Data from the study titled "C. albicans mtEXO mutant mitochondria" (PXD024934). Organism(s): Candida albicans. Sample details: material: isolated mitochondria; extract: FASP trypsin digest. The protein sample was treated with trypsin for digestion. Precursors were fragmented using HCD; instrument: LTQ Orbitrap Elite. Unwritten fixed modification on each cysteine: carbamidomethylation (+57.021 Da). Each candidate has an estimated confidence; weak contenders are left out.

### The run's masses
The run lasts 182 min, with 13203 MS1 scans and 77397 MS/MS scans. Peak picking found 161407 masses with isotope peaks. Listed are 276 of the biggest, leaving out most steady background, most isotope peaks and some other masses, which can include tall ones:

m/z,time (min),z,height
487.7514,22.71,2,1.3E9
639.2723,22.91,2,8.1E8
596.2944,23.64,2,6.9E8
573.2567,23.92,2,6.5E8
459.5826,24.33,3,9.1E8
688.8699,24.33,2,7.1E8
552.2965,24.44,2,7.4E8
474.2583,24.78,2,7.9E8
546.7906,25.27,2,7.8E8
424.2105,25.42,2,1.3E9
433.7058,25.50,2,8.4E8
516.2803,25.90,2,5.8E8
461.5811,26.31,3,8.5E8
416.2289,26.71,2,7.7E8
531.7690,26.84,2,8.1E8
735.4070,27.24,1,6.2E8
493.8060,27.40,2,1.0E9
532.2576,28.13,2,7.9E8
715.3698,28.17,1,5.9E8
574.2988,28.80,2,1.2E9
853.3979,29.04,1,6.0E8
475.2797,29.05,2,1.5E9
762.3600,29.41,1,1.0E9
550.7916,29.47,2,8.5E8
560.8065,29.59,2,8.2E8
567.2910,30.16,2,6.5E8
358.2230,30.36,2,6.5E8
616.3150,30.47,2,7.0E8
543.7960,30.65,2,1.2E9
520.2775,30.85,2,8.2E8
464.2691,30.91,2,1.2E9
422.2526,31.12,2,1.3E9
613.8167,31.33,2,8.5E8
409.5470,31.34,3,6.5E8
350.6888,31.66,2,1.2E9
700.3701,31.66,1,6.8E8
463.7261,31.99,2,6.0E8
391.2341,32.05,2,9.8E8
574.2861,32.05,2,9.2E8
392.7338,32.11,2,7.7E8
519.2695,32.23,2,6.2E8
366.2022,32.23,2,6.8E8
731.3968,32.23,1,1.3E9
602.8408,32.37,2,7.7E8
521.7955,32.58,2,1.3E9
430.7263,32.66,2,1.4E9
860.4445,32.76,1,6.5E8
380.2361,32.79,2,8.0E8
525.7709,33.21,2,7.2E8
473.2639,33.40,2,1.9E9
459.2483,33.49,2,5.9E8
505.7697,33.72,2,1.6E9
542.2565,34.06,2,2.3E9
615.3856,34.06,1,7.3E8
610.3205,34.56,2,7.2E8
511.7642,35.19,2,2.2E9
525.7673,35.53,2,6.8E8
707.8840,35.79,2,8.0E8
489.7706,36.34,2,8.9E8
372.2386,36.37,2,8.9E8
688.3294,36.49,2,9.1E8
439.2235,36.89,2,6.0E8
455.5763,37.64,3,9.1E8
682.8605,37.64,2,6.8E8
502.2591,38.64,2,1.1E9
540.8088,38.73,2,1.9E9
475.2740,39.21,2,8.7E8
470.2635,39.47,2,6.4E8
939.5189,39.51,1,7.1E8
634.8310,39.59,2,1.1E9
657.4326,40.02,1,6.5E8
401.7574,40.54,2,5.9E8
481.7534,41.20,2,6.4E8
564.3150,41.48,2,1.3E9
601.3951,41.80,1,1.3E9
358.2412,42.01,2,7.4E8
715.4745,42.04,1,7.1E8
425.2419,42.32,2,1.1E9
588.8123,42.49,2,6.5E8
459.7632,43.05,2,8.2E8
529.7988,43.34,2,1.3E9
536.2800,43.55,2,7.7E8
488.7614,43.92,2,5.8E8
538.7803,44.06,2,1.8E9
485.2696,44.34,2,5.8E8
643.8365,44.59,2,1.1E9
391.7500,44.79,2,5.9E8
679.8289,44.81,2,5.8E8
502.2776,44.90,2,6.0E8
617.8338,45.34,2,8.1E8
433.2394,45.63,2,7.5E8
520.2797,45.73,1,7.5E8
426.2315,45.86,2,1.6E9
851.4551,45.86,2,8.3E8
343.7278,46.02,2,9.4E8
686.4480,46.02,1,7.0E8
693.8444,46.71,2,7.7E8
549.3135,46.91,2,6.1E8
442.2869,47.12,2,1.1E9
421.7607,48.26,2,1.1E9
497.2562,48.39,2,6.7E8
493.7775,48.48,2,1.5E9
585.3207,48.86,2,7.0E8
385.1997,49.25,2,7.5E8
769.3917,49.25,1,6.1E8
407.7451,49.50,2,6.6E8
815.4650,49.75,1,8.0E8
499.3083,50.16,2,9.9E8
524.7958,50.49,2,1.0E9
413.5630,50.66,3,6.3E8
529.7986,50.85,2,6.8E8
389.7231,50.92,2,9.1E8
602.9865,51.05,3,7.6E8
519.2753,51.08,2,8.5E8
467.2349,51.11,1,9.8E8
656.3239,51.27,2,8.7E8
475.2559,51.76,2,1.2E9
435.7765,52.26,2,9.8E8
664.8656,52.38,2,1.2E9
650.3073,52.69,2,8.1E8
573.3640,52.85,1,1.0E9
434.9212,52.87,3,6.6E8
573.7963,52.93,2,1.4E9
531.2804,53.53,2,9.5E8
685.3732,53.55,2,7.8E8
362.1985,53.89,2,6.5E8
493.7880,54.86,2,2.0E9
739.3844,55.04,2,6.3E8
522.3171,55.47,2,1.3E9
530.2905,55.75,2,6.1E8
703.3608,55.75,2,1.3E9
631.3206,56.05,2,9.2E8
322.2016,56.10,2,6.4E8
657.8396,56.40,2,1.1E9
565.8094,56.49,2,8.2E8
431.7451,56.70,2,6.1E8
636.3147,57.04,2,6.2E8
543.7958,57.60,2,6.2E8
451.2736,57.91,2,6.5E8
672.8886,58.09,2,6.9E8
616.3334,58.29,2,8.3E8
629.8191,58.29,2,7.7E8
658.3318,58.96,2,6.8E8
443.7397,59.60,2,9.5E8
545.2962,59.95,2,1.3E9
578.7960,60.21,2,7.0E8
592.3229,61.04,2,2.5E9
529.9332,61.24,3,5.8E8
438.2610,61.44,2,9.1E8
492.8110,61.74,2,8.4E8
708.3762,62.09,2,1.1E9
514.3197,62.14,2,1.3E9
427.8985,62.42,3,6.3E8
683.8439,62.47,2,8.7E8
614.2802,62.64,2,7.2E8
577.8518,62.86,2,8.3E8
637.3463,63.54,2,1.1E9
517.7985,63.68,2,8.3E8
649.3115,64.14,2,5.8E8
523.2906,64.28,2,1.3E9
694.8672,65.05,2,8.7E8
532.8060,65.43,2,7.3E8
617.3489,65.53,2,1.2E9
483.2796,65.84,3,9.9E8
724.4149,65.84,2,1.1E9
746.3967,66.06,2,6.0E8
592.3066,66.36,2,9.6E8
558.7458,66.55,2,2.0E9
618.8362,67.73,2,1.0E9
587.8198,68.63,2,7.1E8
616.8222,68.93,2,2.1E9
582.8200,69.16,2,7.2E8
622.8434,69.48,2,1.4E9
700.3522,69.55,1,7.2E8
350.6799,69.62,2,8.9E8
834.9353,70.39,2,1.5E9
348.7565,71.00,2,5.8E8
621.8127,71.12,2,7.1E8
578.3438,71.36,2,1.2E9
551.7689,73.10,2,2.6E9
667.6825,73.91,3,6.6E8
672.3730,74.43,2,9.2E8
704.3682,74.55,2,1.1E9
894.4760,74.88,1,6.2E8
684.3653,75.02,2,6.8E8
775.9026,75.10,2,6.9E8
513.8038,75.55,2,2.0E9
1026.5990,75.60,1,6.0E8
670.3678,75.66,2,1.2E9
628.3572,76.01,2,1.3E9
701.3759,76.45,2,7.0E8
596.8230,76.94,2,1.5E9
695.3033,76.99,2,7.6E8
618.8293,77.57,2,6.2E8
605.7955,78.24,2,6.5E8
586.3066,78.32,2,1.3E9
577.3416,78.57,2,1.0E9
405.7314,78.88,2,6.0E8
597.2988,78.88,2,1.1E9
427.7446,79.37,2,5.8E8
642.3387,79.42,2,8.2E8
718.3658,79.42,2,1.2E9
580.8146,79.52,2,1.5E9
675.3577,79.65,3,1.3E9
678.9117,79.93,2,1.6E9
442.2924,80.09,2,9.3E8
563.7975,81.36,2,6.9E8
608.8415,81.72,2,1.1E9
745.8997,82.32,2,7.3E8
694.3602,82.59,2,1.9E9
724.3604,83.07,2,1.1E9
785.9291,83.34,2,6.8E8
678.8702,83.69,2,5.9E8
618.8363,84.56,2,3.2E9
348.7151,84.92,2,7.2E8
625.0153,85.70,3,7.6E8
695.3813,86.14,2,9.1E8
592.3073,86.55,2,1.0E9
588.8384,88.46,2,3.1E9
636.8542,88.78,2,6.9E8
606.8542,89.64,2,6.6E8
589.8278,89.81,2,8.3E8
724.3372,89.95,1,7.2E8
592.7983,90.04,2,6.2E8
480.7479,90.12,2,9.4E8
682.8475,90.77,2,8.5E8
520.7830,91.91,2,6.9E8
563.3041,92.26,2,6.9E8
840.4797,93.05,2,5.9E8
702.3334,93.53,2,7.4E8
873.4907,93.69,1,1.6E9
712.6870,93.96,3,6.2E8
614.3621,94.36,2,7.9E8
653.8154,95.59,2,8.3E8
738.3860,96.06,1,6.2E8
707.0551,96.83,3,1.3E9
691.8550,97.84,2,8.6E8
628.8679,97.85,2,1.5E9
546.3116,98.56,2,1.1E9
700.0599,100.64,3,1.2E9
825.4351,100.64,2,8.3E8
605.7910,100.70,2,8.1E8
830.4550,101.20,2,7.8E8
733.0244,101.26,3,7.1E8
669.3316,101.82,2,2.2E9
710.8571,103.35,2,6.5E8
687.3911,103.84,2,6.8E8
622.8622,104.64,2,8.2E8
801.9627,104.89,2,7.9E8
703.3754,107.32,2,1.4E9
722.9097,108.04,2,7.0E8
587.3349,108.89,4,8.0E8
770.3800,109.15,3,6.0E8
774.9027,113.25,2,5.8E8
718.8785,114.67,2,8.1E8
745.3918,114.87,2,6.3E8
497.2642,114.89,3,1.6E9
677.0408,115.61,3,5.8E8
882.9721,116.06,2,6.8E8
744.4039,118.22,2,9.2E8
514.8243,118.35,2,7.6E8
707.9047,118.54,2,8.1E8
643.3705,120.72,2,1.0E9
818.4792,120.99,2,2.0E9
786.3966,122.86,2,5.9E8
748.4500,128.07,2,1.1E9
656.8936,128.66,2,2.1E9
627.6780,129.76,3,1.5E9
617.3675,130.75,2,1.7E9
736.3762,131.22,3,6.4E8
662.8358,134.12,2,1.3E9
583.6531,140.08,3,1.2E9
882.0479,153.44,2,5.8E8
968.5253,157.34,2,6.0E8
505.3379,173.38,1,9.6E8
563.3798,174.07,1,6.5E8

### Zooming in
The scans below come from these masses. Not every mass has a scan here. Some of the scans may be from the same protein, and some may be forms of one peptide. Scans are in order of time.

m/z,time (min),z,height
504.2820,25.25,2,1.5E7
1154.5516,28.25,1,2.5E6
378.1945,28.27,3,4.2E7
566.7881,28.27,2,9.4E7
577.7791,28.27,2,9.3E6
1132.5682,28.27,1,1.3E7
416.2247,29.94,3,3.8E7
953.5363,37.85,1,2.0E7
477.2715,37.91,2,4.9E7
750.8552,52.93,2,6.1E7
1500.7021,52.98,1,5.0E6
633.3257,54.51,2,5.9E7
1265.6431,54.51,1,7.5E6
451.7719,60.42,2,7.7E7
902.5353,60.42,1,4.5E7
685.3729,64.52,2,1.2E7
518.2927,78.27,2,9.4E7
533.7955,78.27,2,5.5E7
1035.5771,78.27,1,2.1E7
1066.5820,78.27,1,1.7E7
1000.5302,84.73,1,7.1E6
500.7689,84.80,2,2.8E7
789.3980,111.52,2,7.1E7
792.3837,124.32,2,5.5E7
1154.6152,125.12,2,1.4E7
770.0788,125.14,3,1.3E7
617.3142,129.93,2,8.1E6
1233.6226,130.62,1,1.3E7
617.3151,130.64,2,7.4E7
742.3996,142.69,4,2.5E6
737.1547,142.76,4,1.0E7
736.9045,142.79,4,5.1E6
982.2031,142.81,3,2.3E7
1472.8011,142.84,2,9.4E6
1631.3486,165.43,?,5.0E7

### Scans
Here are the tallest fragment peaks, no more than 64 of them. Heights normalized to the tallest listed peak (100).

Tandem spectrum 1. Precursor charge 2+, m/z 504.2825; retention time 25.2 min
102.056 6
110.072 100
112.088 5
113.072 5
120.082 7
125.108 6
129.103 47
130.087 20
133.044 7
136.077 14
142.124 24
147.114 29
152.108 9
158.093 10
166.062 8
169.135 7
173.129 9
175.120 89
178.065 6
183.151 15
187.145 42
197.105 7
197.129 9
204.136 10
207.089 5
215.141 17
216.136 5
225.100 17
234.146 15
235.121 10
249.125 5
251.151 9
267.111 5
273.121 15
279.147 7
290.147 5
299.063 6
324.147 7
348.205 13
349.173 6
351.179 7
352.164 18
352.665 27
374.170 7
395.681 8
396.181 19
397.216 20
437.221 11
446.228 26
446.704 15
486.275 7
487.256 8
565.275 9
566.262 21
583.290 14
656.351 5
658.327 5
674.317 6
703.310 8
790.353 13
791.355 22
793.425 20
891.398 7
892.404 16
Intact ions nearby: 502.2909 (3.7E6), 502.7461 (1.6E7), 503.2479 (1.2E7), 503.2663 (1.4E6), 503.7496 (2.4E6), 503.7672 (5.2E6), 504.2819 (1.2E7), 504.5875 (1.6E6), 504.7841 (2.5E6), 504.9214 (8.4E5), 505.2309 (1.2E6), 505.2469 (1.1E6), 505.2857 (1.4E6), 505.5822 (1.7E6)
Annotated peaks: {"y1 +K": 147.114, "y3 +SD": 349.173, "y4 +P": 446.228, "y5 +H": 583.290, "y7 +PI": 793.425, "y7++": 397.216, "b2 +LT": 215.141, "y1-H2O": 129.103, "y1-NH3": 130.087, "y5-H2O": 565.275, "y5-NH3": 566.262, "b2-H2O": 197.129, "a2": 187.145, "internal PIH": 348.205, "imm. H": 110.072}
Likeliest peptide: LTPIHPSDK
Match probability: 0.98

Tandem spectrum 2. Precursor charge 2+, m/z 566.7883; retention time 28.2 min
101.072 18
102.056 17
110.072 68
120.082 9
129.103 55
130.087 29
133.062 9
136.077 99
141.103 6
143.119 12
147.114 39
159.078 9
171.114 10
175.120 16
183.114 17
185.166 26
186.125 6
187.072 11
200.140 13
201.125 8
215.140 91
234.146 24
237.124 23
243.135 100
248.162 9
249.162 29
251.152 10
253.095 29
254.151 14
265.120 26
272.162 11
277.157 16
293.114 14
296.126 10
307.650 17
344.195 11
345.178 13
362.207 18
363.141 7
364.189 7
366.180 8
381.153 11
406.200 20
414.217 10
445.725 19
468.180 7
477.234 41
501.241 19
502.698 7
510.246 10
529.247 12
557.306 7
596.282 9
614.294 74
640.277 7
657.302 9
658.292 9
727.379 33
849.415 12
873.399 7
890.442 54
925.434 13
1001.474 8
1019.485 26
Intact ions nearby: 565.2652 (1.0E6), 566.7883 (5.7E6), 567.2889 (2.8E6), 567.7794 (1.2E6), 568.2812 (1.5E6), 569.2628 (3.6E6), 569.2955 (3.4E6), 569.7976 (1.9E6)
Annotated peaks: {"y1 +K": 147.114, "y2 +S": 234.146, "y3 +Q": 362.207, "y4 +D": 477.234, "y5 +H": 614.294, "y5++": 307.650, "y6 +L": 727.379, "y6++": 364.189, "y7 +Y": 890.442, "y7++": 445.725, "y8 +E": 1019.485, "y8++": 510.246, "b2 +IE": 243.135, "b3 +Y": 406.200, "y1-H2O": 129.103, "y1-NH3": 130.087, "y3-H2O": 344.195, "y3-NH3": 345.178, "y5-H2O": 596.282, "y8-H2O": 1001.474, "y8-H2O++": 501.241, "a2": 215.140, "internal YL-CO": 249.162, "internal LH": 251.152, "internal HD": 253.095, "internal EY-CO": 265.120, "internal YL": 277.157, "internal EY": 293.114, "internal LHD": 366.180, "internal HDQ": 381.153, "internal YLH": 414.217, "internal YLHD": 529.247, "imm. Q": 101.072, "imm. E": 102.056, "imm. H": 110.072, "imm. Y": 136.077}
Likeliest peptide: IEYLHDQSK
Match probability: 0.99

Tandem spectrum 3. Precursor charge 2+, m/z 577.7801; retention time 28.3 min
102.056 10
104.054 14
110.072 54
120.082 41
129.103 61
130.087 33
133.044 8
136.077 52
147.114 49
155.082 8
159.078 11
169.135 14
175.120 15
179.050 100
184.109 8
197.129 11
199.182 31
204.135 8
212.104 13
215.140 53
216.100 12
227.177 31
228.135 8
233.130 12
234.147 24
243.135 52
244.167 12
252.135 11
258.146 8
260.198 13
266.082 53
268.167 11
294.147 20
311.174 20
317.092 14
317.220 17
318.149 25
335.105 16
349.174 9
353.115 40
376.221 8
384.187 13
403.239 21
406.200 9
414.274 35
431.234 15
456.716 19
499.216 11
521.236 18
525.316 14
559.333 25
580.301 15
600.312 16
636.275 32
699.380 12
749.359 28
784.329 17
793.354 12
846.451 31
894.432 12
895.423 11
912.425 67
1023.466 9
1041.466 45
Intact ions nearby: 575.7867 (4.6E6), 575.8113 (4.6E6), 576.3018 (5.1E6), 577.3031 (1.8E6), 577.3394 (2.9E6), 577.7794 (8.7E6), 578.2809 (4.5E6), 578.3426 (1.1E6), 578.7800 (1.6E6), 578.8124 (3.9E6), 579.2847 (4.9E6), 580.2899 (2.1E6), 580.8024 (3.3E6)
Against scan 2, the neutral mass is about 21.98 Da heavier. Shared peaks include scan 2's b2, b3, y1 and y2. Shifted by that mass, divided by the ion's charge: scan 2's y4 to 499.216, y5 to 636.275, y6 to 749.359, y7 to 912.425, y7++ to 456.716.
Annotated peaks: {"y1 +K": 147.114, "y2 +S": 234.147, "y4 +D[Cation:Na]Q": 499.216, "y5 +H": 636.275, "y6 +L": 749.359, "y7 +Y": 912.425, "y7++": 456.716, "y8 +E": 1041.466, "y8++": 521.236, "b2 +IE": 243.135, "b3 +Y": 406.200, "b6 +LHD[Cation:Na]": 793.354, "y1-H2O": 129.103, "y1-NH3": 130.087, "y8-H2O": 1023.466, "a2": 215.140, "imm. E": 102.056, "imm. H": 110.072, "imm. Y": 136.077}
Likeliest peptide: IEYLHDQSK with a sodium ion in place of a proton (+21.982 Da) (unlocalised)
Match probability: 0.90

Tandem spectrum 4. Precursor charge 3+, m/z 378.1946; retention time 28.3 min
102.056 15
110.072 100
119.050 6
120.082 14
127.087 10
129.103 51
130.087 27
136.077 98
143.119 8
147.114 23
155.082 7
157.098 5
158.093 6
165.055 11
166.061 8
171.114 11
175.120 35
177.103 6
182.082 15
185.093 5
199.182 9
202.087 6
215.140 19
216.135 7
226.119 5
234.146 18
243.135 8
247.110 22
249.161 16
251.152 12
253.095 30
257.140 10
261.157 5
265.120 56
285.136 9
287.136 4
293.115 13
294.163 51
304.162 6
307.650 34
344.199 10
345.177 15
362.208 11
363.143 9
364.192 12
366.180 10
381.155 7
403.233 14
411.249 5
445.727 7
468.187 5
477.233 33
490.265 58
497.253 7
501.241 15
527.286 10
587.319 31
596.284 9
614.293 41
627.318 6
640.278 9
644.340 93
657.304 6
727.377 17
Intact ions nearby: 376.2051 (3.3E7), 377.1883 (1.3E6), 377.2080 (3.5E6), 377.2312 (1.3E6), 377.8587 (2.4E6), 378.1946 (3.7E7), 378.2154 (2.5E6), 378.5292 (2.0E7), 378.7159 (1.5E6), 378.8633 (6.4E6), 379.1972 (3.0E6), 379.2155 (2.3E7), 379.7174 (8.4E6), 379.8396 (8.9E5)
The same neutral mass as scan 2, in a different charge state and at about the same time. Shared peaks include that scan's y2, y3, y4, y5, y5++, y6, y6++ and y7++.
Annotated peaks: {"y1 +K": 147.114, "y2 +S": 234.146, "y3 +Q": 362.208, "y4 +D": 477.233, "y5 +H": 614.293, "y5++": 307.650, "y6 +L": 727.377, "y6++": 364.192, "y7++ +Y": 445.727, "b2 +IE": 243.135, "y1-H2O": 129.103, "y1-NH3": 130.087, "y2-H2O": 216.135, "y3-H2O": 344.199, "y3-NH3": 345.177, "y5-H2O": 596.284, "y8-H2O++": 501.241, "a2": 215.140, "internal LH": 251.152, "internal HD": 253.095, "internal EY-CO": 265.120, "internal EY": 293.115, "internal LHD": 366.180, "internal HDQ": 381.155, "internal HDQS": 468.187, "imm. E": 102.056, "imm. H": 110.072, "imm. Y": 136.077}
Likeliest peptide: IEYLHDQSK
Match probability: 0.99

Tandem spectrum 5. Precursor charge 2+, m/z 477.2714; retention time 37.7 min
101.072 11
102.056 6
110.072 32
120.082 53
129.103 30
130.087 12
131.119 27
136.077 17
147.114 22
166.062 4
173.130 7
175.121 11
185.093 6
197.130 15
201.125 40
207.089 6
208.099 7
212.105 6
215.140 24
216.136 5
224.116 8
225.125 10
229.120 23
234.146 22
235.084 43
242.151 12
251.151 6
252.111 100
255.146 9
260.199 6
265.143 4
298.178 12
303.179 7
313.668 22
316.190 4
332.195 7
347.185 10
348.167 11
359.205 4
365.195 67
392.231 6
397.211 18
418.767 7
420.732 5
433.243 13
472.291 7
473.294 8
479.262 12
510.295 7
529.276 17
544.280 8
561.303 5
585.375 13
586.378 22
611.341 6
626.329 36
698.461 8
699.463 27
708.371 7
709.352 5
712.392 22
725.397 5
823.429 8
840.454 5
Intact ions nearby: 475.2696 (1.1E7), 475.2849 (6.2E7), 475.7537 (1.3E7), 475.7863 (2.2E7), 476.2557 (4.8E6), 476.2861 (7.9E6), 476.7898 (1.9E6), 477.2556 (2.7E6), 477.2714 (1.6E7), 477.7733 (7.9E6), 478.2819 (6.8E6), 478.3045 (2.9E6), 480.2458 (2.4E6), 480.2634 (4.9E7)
Annotated peaks: {"y1 +K": 147.114, "y2 +S": 234.146, "y3 +Y": 397.211, "y4 +L": 510.295, "y5 +T": 611.341, "y6 +T": 712.392, "y7 +Q": 840.454, "y7++": 420.732, "b2 +LQ": 242.151, "y1-H2O": 129.103, "y1-NH3": 130.087, "y2-H2O": 216.136, "y7-NH3": 823.429, "b2-NH3": 225.125, "imm. Q": 101.072, "imm. Y": 136.077}
Likeliest peptide: LQTTLYSK
Match probability: 0.99

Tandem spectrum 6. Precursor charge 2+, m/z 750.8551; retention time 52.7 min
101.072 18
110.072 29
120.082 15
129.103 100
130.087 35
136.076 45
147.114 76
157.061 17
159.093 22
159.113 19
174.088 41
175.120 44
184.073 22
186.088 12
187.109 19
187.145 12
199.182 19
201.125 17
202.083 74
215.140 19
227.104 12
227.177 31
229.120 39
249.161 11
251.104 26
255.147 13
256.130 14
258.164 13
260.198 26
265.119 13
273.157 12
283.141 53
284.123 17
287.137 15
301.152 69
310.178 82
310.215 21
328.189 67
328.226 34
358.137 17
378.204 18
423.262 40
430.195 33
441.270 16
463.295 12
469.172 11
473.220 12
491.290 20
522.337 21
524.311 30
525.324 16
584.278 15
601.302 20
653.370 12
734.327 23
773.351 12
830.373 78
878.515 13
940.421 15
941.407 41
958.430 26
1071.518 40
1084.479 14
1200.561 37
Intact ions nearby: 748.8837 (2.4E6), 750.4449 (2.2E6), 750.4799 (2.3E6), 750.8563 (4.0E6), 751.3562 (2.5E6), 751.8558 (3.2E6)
Annotated peaks: {"y1 +K": 147.114, "y2 +Y": 310.178, "y4 +QY": 601.302, "y6 +GD": 773.351, "y7 +G": 830.373, "y8 +Q": 958.430, "y9 +L": 1071.518, "y10 +E": 1200.561, "b2 +NS": 202.083, "b3 +V": 301.152, "b4 +E": 430.195, "y1-H2O": 129.103, "y1-NH3": 130.087, "y4-NH3": 584.278, "y8-H2O": 940.421, "y8-NH3": 941.407, "b2-H2O": 184.073, "b3-H2O": 283.141, "b3-NH3": 284.123, "a2": 174.088, "a3": 273.157, "internal SV-CO": 159.113, "internal QG": 186.088, "internal SV": 187.109, "internal VE-CO": 201.125, "internal VE": 229.120, "internal QGGD": 358.137, "imm. Q": 101.072, "imm. Y": 136.076}
Likeliest peptide: NSVELQGGDQYYK
Match probability: 0.99

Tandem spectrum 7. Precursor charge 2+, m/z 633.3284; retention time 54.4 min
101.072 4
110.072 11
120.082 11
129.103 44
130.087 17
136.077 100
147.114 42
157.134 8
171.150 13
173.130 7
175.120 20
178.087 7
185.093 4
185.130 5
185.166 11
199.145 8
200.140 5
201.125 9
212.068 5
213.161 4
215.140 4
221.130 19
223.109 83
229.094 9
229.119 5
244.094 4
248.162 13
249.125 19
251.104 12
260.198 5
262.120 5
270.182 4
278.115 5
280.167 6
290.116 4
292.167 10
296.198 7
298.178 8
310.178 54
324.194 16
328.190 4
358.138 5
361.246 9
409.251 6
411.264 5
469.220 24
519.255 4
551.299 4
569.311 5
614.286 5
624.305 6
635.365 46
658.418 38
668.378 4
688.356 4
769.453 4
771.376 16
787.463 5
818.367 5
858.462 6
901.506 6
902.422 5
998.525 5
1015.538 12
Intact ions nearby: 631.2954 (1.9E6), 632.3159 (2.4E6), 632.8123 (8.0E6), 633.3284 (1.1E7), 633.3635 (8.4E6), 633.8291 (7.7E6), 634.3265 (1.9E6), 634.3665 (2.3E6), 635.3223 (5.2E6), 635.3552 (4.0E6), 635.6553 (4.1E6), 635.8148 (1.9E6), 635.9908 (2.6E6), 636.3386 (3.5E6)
Annotated peaks: {"y1 +K": 147.114, "y2 +T": 248.162, "y3 +L": 361.246, "y6 +PSL": 658.418, "y7 +E": 787.463, "y8 +N": 901.506, "b2 +SY": 251.104, "y1-H2O": 129.103, "y1-NH3": 130.087, "y7-H2O": 769.453, "y9-NH3": 998.525, "a2": 223.109, "internal SL-CO": 173.130, "internal PS": 185.093, "internal SL": 201.125, "internal LT": 215.140, "internal NN": 229.094, "internal NE": 244.094, "internal YN": 278.115, "internal PSL-H2O": 280.167, "internal PSL": 298.178, "internal NNE": 358.138, "internal PSLL": 411.264, "imm. Y": 136.077}
Likeliest peptide: SYNNEPSLLTK
Match probability: 0.99

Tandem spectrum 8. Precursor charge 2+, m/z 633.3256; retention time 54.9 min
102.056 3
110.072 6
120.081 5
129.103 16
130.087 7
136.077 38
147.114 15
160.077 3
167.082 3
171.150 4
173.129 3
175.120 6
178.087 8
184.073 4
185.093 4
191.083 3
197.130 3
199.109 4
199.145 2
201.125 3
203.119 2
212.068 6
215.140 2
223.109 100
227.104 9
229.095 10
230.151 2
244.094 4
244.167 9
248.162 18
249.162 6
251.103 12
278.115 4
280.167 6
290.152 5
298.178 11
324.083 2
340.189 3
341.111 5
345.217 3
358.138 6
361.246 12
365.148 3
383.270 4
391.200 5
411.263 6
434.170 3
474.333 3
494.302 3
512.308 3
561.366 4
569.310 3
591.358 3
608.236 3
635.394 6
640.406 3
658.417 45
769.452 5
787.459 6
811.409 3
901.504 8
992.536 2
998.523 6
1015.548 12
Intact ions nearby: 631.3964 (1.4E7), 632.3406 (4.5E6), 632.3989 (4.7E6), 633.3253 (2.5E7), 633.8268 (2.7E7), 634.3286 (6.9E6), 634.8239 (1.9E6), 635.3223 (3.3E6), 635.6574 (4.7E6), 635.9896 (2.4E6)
The same precursor as scan 7. Shared peaks include that scan's b2, y1, y2, y3, y6, y7 and y8.
Annotated peaks: {"y1 +K": 147.114, "y2 +T": 248.162, "y3 +L": 361.246, "y4 +L": 474.333, "y5 +S": 561.366, "y6 +P": 658.417, "y7 +E": 787.459, "y8 +N": 901.504, "y9 +N": 1015.548, "b2 +SY": 251.103, "b3 +N": 365.148, "b5 +NE": 608.236, "y1-H2O": 129.103, "y1-NH3": 130.087, "y2-H2O": 230.151, "y6-H2O": 640.406, "y7-H2O": 769.452, "y9-NH3": 998.523, "a2": 223.109, "internal PS-H2O": 167.082, "internal SL-CO": 173.129, "internal PS": 185.093, "internal LT-H2O": 197.130, "internal EP-CO": 199.109, "internal SL": 201.125, "internal LT": 215.140, "internal EP": 227.104, "internal NN": 229.095, "internal NE": 244.094, "internal YN": 278.115, "internal PSL-H2O": 280.167, "internal PSL": 298.178, "internal NNE": 358.138, "internal PSLL": 411.263, "internal PSLLT": 512.308, "imm. E": 102.056, "imm. Y": 136.077}
Likeliest peptide: SYNNEPSLLTK
Match probability: 0.99

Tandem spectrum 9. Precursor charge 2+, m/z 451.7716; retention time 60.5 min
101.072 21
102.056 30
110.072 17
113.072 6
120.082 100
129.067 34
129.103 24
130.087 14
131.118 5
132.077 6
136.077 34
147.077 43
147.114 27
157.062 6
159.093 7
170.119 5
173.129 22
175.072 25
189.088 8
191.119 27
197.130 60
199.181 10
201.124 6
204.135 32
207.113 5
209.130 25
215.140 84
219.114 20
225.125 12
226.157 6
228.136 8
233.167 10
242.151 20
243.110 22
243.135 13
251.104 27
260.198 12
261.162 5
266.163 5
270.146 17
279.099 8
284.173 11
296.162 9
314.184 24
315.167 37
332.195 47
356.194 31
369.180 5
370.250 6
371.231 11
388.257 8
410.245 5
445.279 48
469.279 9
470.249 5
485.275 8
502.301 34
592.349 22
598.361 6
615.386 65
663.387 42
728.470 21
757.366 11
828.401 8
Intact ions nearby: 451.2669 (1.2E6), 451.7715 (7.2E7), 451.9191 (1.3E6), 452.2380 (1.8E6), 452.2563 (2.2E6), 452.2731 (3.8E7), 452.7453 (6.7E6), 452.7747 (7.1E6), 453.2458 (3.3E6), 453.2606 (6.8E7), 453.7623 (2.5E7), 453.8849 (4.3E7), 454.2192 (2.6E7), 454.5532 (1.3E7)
Annotated peaks: {"y1 +K": 147.114, "y2 +L": 260.198, "y3 +Q": 388.257, "y4 +N": 502.301, "y5 +L": 615.386, "y6 +I": 728.470, "b2 +SS": 175.072, "y1-H2O": 129.103, "y1-NH3": 130.087, "y3-NH3": 371.231, "y4-NH3": 485.275, "y5-NH3": 598.361, "b2-H2O": 157.062, "b3-H2O": 270.146, "a2": 147.077, "internal LNQ": 356.194, "internal ILNQ": 469.279, "imm. Q": 101.072}
Likeliest peptide: SSILNQLK
Match probability: 0.99

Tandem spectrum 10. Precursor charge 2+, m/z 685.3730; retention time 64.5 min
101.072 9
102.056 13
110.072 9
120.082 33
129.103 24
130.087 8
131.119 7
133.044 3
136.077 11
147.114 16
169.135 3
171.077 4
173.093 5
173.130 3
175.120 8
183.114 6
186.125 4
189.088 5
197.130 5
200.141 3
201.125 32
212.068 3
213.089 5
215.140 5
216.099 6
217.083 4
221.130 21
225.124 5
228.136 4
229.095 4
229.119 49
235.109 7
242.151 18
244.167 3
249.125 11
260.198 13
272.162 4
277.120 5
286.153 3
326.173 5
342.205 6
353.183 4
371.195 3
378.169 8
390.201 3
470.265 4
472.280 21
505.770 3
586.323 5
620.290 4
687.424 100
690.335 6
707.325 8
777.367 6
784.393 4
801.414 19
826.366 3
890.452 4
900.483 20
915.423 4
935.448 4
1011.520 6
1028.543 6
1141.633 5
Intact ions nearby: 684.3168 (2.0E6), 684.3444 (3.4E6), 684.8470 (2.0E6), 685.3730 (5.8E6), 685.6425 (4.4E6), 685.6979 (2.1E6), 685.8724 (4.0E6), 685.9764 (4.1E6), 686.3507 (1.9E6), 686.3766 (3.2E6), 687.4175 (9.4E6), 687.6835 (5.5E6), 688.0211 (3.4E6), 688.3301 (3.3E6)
Annotated peaks: {"y1 +K": 147.114, "y2 +L": 260.198, "y4 +PD": 472.280, "y5 +N": 586.323, "y7 +NT": 801.414, "y8 +V": 900.483, "y9 +Q": 1028.543, "y10 +L": 1141.633, "b2 +VE": 229.119, "b3 +L": 342.205, "b4 +Q": 470.265, "y1-H2O": 129.103, "y1-NH3": 130.087, "y7-NH3": 784.393, "y9-NH3": 1011.520, "y9-H2O++": 505.770, "a2": 201.125, "internal PDL": 326.173, "internal ELQ-H2O": 353.183, "internal ELQ": 371.195, "imm. Q": 101.072, "imm. E": 102.056}
Likeliest peptide: VELQVNTNPDLK
Match probability: 0.99

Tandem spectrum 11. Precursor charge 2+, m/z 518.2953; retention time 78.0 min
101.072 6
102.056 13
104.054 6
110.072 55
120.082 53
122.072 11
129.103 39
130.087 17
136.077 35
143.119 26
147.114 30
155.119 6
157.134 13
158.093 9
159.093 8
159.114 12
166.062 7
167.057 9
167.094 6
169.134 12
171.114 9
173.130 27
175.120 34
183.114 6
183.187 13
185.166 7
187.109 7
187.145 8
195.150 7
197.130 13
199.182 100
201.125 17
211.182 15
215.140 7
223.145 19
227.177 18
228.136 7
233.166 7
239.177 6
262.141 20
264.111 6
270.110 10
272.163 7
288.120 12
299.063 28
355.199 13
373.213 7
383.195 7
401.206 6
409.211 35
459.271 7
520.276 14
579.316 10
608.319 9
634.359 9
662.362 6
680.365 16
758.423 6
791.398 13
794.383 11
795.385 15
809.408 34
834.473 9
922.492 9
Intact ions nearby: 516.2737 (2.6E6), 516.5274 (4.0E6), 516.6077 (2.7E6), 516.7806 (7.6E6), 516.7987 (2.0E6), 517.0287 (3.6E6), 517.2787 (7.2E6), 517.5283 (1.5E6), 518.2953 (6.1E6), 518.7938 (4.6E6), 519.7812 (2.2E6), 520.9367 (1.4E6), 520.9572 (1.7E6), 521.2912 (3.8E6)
Annotated peaks: {"y1 +K": 147.114, "y2 +D": 262.141, "y3 +F": 409.211, "y5 +GI": 579.316, "y6 +T": 680.365, "y7 +E": 809.408, "y8 +I": 922.492, "b2 +LI": 227.177, "y1-H2O": 129.103, "y1-NH3": 130.087, "y7-H2O": 791.398, "a2": 199.182, "internal ETG-H2O": 270.110, "internal TGI": 272.163, "internal ETG": 288.120, "internal IETG": 401.206, "imm. E": 102.056, "imm. F": 120.082}
Likeliest peptide: LIETGIFDK
Match probability: 0.90

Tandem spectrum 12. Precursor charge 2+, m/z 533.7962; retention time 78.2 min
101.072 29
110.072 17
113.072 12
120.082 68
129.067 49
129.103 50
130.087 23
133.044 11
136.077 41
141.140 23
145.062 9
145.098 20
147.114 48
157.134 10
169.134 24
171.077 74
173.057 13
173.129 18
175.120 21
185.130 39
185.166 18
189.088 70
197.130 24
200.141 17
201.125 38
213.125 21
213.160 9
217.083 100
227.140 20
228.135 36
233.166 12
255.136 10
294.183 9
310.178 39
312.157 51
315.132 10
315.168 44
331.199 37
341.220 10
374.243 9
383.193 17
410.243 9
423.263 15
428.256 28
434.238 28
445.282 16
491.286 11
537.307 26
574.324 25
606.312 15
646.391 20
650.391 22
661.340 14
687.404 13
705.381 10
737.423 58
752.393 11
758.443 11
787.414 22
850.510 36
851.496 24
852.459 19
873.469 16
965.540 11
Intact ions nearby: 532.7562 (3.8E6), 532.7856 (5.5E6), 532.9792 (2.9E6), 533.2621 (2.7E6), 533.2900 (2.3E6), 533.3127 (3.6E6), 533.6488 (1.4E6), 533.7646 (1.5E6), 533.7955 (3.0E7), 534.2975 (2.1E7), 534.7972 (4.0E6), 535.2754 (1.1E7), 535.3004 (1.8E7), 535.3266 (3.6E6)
Annotated peaks: {"y1 +K": 147.114, "y2 +Y": 310.178, "y3 +L": 423.263, "y4 +N": 537.307, "y5 +I": 650.391, "y6 +S": 737.423, "y7 +L": 850.510, "y8 +D": 965.540, "b2 +TD": 217.083, "y1-H2O": 129.103, "y1-NH3": 130.087, "b3-H2O": 312.157, "a2": 189.088, "internal SIN": 315.168, "internal INL": 341.220, "internal LSIN": 428.256, "imm. Y": 136.077}
Likeliest peptide: TDLSINLYK
Match probability: 0.99

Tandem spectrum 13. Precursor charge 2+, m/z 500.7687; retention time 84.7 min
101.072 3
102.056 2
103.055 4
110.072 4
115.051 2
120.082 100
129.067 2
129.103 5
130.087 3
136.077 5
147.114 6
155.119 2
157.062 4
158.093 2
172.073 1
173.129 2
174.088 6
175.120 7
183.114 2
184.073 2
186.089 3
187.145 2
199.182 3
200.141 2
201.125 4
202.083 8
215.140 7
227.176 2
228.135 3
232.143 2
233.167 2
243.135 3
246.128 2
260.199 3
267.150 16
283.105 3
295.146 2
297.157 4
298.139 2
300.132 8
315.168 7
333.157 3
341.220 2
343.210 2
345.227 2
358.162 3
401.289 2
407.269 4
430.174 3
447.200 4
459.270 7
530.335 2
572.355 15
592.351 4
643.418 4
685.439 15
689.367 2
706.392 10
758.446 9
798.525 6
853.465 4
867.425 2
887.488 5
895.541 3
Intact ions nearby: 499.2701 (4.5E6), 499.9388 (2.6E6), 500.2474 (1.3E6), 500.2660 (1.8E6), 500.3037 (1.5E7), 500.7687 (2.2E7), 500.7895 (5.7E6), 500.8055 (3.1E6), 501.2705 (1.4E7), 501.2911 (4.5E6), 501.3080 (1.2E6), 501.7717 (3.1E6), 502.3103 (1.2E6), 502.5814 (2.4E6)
Annotated peaks: {"y1 +K": 147.114, "y2 +L": 260.199, "y3 +F": 407.269, "y5 +GQ": 592.351, "y6 +N": 706.392, "y7 +F": 853.465, "b2 +FF": 295.146, "y1-H2O": 129.103, "y1-NH3": 130.087, "y6-NH3": 689.367, "a2": 267.150, "internal GQ-CO": 158.093, "internal NG": 172.073, "internal GQ": 186.089, "internal NGQ": 300.132, "internal GQF": 333.157, "internal FNGQ": 447.200, "imm. Q": 101.072, "imm. F": 120.082}
Likeliest peptide: FFNGQFLK
Match probability: 0.99
Likely co-fragmented peptide: NSLLLNIGR (2+), giving y1 175.120, b2 202.083, y2 232.143, b3 315.168, y3 345.227, y4 459.270, y5 572.355, y6 685.439, y7 798.525

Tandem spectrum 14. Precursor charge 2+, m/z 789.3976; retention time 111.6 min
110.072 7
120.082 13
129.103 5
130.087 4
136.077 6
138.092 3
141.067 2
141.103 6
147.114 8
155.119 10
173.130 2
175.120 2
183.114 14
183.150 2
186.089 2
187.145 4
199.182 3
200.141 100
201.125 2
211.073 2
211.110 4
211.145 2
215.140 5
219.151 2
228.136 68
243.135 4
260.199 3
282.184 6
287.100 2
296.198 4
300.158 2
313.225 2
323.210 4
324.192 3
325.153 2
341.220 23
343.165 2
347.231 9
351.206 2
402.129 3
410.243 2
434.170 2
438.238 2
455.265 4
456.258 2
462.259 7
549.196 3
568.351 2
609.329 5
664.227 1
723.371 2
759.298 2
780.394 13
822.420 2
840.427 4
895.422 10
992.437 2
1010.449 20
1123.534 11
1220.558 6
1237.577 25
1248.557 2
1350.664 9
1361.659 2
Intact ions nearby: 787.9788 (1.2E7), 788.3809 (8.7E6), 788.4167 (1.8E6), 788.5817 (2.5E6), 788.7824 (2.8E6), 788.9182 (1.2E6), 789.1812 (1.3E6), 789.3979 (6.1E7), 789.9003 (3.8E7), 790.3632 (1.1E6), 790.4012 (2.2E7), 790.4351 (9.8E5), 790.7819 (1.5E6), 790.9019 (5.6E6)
Annotated peaks: {"y1 +K": 147.114, "y2 +I": 260.199, "y3 +S": 347.231, "y4 +D": 462.259, "y5 +F": 609.329, "y6 +N": 723.371, "y7 +G": 780.394, "y8 +D": 895.422, "y9 +D": 1010.449, "y10 +L": 1123.534, "y11 +N": 1237.577, "y12 +I": 1350.664, "b2 +NL": 228.136, "b3 +I": 341.220, "b4 +N": 455.265, "b5 +L": 568.351, "y1-H2O": 129.103, "y1-NH3": 130.087, "y9-H2O": 992.437, "y11-NH3": 1220.558, "b2-NH3": 211.110, "b3-H2O": 323.210, "b3-NH3": 324.192, "b4-NH3": 438.238, "a2": 200.141, "a3": 313.225, "internal SI-CO": 173.130, "internal SI-H2O": 183.114, "internal SI": 201.125, "internal DGN": 287.100, "internal NLD": 343.165, "internal DDGN": 402.129, "internal DGNF": 434.170, "imm. F": 120.082}
Likeliest peptide: NLINLDDGNFDSIK
Match probability: 0.99

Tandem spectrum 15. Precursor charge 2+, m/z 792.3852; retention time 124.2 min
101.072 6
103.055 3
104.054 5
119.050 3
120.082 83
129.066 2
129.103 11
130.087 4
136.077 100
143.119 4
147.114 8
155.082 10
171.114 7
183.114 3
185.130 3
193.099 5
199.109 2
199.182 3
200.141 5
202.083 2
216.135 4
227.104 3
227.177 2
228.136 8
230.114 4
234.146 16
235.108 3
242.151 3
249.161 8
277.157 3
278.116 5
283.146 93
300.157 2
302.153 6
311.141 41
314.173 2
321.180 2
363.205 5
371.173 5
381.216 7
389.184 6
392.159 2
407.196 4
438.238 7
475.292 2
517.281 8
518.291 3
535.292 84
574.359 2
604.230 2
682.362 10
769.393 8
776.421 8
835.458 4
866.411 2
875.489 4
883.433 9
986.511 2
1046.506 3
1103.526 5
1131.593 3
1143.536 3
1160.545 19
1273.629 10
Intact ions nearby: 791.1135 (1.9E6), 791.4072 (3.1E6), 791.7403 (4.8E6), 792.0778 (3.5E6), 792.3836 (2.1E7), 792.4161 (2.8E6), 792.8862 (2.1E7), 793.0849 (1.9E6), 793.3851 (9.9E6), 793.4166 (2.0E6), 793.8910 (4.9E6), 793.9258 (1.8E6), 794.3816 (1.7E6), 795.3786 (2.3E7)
Annotated peaks: {"y1 +K": 147.114, "y2 +S": 234.146, "y3 +F": 381.216, "y4 +G": 438.238, "y5 +P": 535.292, "y6 +F": 682.362, "y7 +S": 769.393, "y8 +N": 883.433, "y9 +Y": 1046.506, "y10 +G": 1103.526, "y11 +G": 1160.545, "y12 +L": 1273.629, "b2 +FY": 311.141, "y1-H2O": 129.103, "y1-NH3": 130.087, "y2-H2O": 216.135, "y3-H2O": 363.205, "y5-H2O": 517.281, "y8-NH3": 866.411, "a2": 283.146, "internal LG-CO": 143.119, "internal PG": 155.082, "internal LG": 171.114, "internal NS": 202.083, "internal LGG": 228.136, "internal SF": 235.108, "internal YL-CO": 249.161, "internal YL": 277.157, "internal YN": 278.116, "internal FPG": 302.153, "internal SFPG": 389.184, "internal GGYN": 392.159, "imm. F": 120.082, "imm. Y": 136.077}
Likeliest peptide: FYLGGYNSFPGFSK
Match probability: 0.99
Likely co-fragmented peptide: IAEVLSYSPEYDAVSLSNISSK (3+), giving b2 185.130, b3 314.173, y3 321.180, b7 776.421, y8 835.458

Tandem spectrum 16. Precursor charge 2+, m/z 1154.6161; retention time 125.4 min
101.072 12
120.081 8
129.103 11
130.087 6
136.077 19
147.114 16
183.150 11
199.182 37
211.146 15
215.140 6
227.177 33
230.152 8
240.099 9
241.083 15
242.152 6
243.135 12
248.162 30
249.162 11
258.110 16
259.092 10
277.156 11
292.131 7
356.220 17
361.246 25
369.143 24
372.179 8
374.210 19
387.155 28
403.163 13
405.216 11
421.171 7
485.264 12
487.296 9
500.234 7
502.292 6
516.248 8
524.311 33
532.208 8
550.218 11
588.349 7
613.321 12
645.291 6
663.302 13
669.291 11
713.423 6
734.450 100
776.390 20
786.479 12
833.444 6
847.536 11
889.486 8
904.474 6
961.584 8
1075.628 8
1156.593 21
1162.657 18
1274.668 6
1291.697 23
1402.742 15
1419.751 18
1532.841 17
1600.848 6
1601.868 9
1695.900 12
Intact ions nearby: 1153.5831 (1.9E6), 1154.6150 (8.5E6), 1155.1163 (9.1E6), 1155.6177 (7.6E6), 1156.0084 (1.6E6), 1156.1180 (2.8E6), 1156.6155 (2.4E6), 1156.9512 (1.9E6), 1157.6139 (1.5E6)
Annotated peaks: {"y1 +K": 147.114, "y2 +T": 248.162, "y3 +L": 361.246, "y4 +Y": 524.311, "y6 +PI": 734.450, "y7 +L": 847.536, "y8 +N": 961.584, "y9 +N": 1075.628, "y10 +S": 1162.657, "y11 +E": 1291.697, "y12 +Q": 1419.751, "y13 +L": 1532.841, "y14 +Y": 1695.900, "b2 +LI": 227.177, "b3 +E": 356.220, "b4 +E": 485.264, "b5 +Q": 613.321, "b6 +Y": 776.390, "y1-H2O": 129.103, "y1-NH3": 130.087, "y2-H2O": 230.152, "y11-NH3": 1274.668, "y12-NH3": 1402.742, "a2": 199.182, "internal LP-CO": 183.150, "internal LP": 211.146, "internal LT": 215.140, "internal EQ-H2O": 240.099, "internal EE-H2O": 241.083, "internal LQ": 242.152, "internal IE": 243.135, "internal YL-CO": 249.162, "internal EQ": 258.110, "internal EE": 259.092, "internal YL": 277.156, "internal QY": 292.131, "internal EEQ-H2O": 369.143, "internal IEE": 372.179, "internal PIY": 374.210, "internal EEQ": 387.155, "internal QYL": 405.216, "internal LPIY": 487.296, "internal EEQY": 550.218, "imm. Q": 101.072, "imm. Y": 136.077}
Likeliest peptide: LIEEQYLQESNNLPIYLTK
Match probability: 0.99

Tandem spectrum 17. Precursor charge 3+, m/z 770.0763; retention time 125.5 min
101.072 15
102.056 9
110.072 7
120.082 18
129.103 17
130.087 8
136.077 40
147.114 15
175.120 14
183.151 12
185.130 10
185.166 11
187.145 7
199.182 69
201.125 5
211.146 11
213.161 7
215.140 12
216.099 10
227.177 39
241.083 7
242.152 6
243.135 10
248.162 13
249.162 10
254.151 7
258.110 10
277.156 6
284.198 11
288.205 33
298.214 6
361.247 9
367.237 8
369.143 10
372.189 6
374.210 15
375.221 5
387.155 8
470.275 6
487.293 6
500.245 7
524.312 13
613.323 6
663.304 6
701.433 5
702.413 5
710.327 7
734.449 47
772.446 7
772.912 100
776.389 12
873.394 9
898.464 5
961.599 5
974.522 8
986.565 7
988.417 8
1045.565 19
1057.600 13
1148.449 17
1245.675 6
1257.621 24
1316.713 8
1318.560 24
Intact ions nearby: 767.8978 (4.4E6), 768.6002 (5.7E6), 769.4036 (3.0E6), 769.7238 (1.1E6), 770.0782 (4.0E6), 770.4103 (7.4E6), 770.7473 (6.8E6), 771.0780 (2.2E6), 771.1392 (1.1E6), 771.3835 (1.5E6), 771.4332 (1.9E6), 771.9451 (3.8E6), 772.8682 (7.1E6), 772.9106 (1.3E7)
Same neutral mass as scan 16, in a different charge state and at about the same time. The peaks in common include scan 16's b2, b5, b6, y1, y2, y3, y4 and y6.
Annotated peaks: {"y1 +K": 147.114, "y2 +T": 248.162, "y3 +L": 361.247, "y4 +Y": 524.312, "y6 +PI": 734.449, "b2 +LI": 227.177, "b5 +EEQ": 613.323, "b6 +Y": 776.389, "y1-H2O": 129.103, "y1-NH3": 130.087, "a2": 199.182, "internal EEQ-H2O": 369.143, "internal PIY": 374.210, "internal EEQ": 387.155, "internal LPIY": 487.293, "imm. Q": 101.072, "imm. E": 102.056, "imm. Y": 136.077}
Likeliest peptide: LIEEQYLQESNNLPIYLTK
Match probability: 0.90

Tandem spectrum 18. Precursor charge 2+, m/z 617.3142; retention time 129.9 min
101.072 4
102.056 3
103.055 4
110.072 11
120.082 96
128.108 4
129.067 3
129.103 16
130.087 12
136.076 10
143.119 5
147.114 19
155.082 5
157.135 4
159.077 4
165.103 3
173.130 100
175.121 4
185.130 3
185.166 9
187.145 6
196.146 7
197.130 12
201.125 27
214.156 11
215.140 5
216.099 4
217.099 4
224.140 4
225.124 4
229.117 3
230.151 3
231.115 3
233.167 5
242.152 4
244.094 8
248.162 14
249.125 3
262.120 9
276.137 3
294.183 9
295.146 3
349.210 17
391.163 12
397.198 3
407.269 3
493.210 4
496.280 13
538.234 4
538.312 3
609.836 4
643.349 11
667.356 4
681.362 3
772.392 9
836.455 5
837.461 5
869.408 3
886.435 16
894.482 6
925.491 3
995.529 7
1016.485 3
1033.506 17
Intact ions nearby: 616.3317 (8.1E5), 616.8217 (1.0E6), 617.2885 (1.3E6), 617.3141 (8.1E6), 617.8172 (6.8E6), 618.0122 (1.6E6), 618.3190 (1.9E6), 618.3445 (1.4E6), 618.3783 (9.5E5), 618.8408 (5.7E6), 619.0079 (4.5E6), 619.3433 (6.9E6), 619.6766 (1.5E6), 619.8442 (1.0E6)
Annotated peaks: {"y1 +K": 147.114, "y2 +T": 248.162, "y3 +T": 349.210, "y4 +F": 496.280, "y5 +F": 643.349, "y6 +E": 772.392, "y7 +N": 886.435, "y8 +F": 1033.506, "b2 +SL": 201.125, "y1-H2O": 129.103, "y1-NH3": 130.087, "y2-H2O": 230.151, "y7-NH3": 869.408, "y8-NH3": 1016.485, "a2": 173.130, "internal NE-CO": 216.099, "internal FT-H2O": 231.115, "internal NE": 244.094, "internal FT": 249.125, "internal FN": 262.120, "internal FF": 295.146, "internal FNE": 391.163, "internal FNEF": 538.234, "imm. E": 102.056, "imm. F": 120.082}
Likeliest peptide: SLFNEFFTTK
Match probability: 0.99

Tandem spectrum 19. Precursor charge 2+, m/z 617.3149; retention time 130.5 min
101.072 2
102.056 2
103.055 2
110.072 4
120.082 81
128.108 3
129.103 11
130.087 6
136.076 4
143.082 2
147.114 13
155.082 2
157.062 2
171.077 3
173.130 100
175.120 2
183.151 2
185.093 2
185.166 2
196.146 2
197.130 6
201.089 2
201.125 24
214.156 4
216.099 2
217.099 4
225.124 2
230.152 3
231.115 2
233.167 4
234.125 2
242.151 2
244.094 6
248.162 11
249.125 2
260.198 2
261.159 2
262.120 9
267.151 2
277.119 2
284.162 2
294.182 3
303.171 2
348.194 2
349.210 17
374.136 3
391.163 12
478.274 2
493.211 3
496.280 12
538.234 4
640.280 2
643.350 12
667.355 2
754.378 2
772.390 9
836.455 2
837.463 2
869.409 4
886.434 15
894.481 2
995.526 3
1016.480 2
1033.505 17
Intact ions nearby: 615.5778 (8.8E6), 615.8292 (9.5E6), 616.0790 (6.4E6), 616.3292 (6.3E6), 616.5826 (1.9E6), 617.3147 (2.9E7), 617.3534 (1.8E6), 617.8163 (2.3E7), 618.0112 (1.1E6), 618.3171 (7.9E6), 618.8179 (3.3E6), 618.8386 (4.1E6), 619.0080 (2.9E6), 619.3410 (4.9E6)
Same precursor as scan 18. Recurring here: scan 18's y1, y2, y3, y4, y5, y6, y7 and y8.
Annotated peaks: {"y1 +K": 147.114, "y2 +T": 248.162, "y3 +T": 349.210, "y4 +F": 496.280, "y5 +F": 643.350, "y6 +E": 772.390, "y7 +N": 886.434, "y8 +F": 1033.505, "b2 +SL": 201.125, "b3 +F": 348.194, "y1-H2O": 129.103, "y1-NH3": 130.087, "y2-H2O": 230.152, "y4-H2O": 478.274, "y6-H2O": 754.378, "y7-NH3": 869.409, "y8-NH3": 1016.480, "a2": 173.130, "internal NE-CO": 216.099, "internal FT-H2O": 231.115, "internal LF-CO": 233.167, "internal FN-CO": 234.125, "internal NE": 244.094, "internal FT": 249.125, "internal LF": 261.159, "internal FN": 262.120, "internal EF": 277.119, "internal FNE": 391.163, "internal FNEF": 538.234, "imm. E": 102.056, "imm. F": 120.082}
Likeliest peptide: SLFNEFFTTK
Match probability: 0.99

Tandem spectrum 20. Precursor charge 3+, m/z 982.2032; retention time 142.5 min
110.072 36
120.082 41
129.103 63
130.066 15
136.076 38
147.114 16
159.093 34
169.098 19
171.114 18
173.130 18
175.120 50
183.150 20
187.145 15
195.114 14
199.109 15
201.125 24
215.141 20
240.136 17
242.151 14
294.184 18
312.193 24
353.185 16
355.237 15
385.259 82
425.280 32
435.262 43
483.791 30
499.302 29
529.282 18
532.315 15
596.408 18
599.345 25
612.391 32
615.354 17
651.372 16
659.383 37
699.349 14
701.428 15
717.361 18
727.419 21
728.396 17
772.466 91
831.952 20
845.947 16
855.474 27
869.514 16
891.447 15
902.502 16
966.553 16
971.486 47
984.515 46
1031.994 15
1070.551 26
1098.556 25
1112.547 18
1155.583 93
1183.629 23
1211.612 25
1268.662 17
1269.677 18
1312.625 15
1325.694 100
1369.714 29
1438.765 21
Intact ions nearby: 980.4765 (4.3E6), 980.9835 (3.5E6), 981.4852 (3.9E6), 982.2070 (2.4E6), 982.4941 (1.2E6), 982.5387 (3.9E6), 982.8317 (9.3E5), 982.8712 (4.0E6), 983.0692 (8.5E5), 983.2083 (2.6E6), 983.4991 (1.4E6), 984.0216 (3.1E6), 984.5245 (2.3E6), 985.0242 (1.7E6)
Annotated peaks: {"y1 +R": 175.120, "y3 +PL": 385.259, "y4 +N": 499.302, "y5 +L": 612.391, "y6 +D": 727.419, "y7 +Q": 855.474, "y8 +E": 984.515, "y9 +N": 1098.556, "y10 +G": 1155.583, "y11 +L": 1268.662, "y12 +G": 1325.694, "y13 +I": 1438.765, "b3 +IPT": 312.193, "b4 +L": 425.280, "b6 +LY": 701.428, "b7 +A": 772.466, "b8 +P": 869.514, "b3-H2O": 294.184, "a2": 183.150, "internal AP": 169.098, "internal IG": 171.114, "internal TL-CO": 187.145, "internal PP": 195.114, "internal PT": 199.109, "internal TL": 215.141, "internal PPSA": 353.185, "internal PTLLYA": 659.383, "imm. Y": 136.076}
Likeliest peptide: IPTLLYAPPPPSASTIGLGNEQDLNPLR
Match probability: 0.99

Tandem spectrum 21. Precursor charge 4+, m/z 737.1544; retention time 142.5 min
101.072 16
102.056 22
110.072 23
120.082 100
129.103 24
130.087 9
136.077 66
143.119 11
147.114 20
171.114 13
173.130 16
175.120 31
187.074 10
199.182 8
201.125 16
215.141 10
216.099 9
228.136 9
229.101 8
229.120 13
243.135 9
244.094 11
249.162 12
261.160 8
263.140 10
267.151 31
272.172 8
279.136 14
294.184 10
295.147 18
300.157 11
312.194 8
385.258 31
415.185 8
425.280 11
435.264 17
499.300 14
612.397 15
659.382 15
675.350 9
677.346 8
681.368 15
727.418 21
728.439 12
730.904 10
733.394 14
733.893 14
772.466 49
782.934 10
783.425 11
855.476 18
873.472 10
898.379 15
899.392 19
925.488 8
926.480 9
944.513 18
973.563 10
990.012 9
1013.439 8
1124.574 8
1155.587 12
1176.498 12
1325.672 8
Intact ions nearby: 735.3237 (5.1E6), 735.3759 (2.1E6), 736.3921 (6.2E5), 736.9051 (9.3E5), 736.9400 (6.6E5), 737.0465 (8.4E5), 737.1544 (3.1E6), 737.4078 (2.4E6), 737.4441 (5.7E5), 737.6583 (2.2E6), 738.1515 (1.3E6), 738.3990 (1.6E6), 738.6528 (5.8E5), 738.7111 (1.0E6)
Annotated peaks: {"y1 +R": 175.120, "y3 +PL": 385.258, "y4 +N": 499.300, "y5 +L": 612.397, "y6 +D": 727.418, "y7 +Q": 855.476, "y10 +GNE": 1155.587, "y12 +GL": 1325.672, "y19++": 990.012, "b3 +IPT": 312.194, "b4 +L": 425.280, "b7 +LYA": 772.466, "b3-H2O": 294.184, "internal GLG": 228.136, "internal PTLLYA": 659.382, "imm. Q": 101.072, "imm. E": 102.056, "imm. Y": 136.077}
Likeliest peptide: IPTLLYAPPPPSASTIGLGNEQDLNPLR isolated at M+1
Match probability: 0.90

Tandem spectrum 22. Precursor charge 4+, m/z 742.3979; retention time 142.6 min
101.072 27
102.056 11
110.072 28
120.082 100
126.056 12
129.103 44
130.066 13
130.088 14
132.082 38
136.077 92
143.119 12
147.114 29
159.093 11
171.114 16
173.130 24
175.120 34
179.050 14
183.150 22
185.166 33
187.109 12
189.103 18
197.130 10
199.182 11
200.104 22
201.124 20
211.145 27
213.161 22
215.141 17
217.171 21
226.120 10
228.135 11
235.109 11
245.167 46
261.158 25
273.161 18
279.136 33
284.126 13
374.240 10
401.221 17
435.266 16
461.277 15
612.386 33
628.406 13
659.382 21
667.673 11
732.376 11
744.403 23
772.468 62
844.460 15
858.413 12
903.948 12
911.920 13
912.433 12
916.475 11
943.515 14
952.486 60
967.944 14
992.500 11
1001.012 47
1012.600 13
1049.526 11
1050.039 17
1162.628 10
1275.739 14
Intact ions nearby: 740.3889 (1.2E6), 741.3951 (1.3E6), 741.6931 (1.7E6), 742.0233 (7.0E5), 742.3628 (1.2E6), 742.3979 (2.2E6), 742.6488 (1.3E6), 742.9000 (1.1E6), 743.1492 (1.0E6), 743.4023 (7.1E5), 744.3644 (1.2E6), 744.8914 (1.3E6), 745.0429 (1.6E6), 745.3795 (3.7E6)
Annotated peaks: {"y1 +R": 175.120, "y5": 612.386, "y17++": 903.948, "y18++ +P": 952.486, "y19++ +P": 1001.012, "b2 +IP": 211.145, "b7": 772.468, "y19-NH3++": 992.500, "a2": 183.150, "internal GLG": 228.135, "internal LLYA": 461.277, "internal PTLLYA": 659.382, "imm. Q": 101.072, "imm. Y": 136.077}
Likeliest peptide: IPTLLYAPPPPSASTIGLGNEQDLNPLR + a sodium ion in place of a proton (+21.982 Da) (site open)
Match probability: 0.40

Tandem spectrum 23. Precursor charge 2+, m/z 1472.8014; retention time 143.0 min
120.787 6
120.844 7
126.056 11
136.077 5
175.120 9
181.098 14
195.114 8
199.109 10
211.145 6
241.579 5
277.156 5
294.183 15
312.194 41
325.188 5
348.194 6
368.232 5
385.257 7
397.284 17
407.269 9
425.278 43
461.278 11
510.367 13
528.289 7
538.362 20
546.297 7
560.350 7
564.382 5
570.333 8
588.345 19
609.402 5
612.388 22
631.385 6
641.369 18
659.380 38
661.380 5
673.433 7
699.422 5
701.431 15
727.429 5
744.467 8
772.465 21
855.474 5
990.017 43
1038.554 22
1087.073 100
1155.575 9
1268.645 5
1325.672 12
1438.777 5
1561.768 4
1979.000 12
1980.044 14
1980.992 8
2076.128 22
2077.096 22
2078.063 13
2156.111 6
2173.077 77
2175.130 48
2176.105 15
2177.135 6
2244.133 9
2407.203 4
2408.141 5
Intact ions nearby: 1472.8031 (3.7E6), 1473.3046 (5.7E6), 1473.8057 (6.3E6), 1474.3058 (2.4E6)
Same neutral mass as scan 20, in a different charge state. The peaks in common include scan 20's y1, y3, y5, y7, y10, y11, y12 and y13.
Annotated peaks: {"y1 +R": 175.120, "y3 +PL": 385.257, "y5 +LN": 612.388, "y7 +QD": 855.474, "y10 +GNE": 1155.575, "y11 +L": 1268.645, "y12 +G": 1325.672, "y13 +I": 1438.777, "y19": 1979.000, "y19++": 990.017, "y20++ +P": 1038.554, "y21++ +P": 1087.073, "y22 +A": 2244.133, "y23 +Y": 2407.203, "b2 +IP": 211.145, "b3 +T": 312.194, "b4 +L": 425.278, "b5 +L": 538.362, "b6 +Y": 701.431, "b7 +A": 772.465, "y3-NH3": 368.232, "y21-NH3": 2156.111, "b3-H2O": 294.183, "b4-H2O": 407.269, "a4": 397.284, "a5": 510.367, "a6": 673.433, "a7": 744.467, "internal PT-H2O": 181.098, "internal PP": 195.114, "internal PT": 199.109, "internal LY": 277.156, "internal LNP": 325.188, "internal LYA": 348.194, "internal LLYA": 461.278, "internal PTLLY": 588.345, "internal PTLLYA": 659.380, "imm. Y": 136.077}
Likeliest peptide: IPTLLYAPPPPSASTIGLGNEQDLNPLR
Match probability: 0.99

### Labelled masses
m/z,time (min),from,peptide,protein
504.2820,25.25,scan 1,LTPIHPSDK,SAM51
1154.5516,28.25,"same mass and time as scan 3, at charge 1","IEYLHDQSK plus a sodium ion in place of a proton (+21.982 Da), site not determined",SAM51
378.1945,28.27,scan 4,IEYLHDQSK,SAM51
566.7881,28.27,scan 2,IEYLHDQSK,SAM51
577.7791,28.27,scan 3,"IEYLHDQSK and a sodium ion in place of a proton (+21.982 Da), position not fixed by the fragments",SAM51
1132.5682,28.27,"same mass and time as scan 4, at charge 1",IEYLHDQSK,SAM51
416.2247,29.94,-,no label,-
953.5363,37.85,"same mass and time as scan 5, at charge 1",LQTTLYSK,SAM51
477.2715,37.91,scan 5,LQTTLYSK,SAM51
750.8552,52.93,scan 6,NSVELQGGDQYYK,SAM51
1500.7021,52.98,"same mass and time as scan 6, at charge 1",NSVELQGGDQYYK,SAM51
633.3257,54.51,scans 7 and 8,SYNNEPSLLTK,SAM51
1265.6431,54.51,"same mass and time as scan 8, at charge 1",SYNNEPSLLTK,SAM51
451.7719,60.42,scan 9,SSILNQLK,SAM51
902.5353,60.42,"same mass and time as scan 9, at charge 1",SSILNQLK,SAM51
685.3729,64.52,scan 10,VELQVNTNPDLK,SAM51
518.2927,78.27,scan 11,LIETGIFDK,SAM51
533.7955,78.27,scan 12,TDLSINLYK,SAM51
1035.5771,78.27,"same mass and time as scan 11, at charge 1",LIETGIFDK,SAM51
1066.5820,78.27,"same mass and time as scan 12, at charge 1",TDLSINLYK,SAM51
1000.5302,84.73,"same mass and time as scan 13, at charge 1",FFNGQFLK,SAM51
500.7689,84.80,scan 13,FFNGQFLK,SAM51
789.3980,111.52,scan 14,NLINLDDGNFDSIK,SAM51
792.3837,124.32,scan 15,FYLGGYNSFPGFSK,SAM51
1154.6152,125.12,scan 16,LIEEQYLQESNNLPIYLTK,SAM51
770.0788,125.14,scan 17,LIEEQYLQESNNLPIYLTK,SAM51
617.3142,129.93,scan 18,SLFNEFFTTK,SAM51
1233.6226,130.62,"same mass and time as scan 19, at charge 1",SLFNEFFTTK,SAM51
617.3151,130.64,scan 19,SLFNEFFTTK,SAM51
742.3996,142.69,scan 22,IPTLLYAPPPPSASTIGLGNEQDLNPLR + a sodium ion in place of a proton (+21.982 Da) (site open) (only a guess),"SAM51, if the peptide is right"
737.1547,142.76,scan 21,IPTLLYAPPPPSASTIGLGNEQDLNPLR isolated at M+1,SAM51
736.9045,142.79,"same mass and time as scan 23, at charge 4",IPTLLYAPPPPSASTIGLGNEQDLNPLR,SAM51
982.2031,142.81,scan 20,IPTLLYAPPPPSASTIGLGNEQDLNPLR,SAM51
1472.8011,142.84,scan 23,IPTLLYAPPPPSASTIGLGNEQDLNPLR,SAM51
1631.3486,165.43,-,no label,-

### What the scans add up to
- Scans 1, 2, 3, 4, 5, 6, 7, 8, 9, 10, 11, 12, 13, 14, 15, 16, 17, 18, 19, 20, 21 and 23: 15 peptides of Sam51p (SAM51, A0A1D8PN01). These scans cover residues 2-13, 16-34, 77-85, 105-115, 240-269, 273-281, 314-332 and 356-427 of its 508 residues. Scan 22 may belong here too.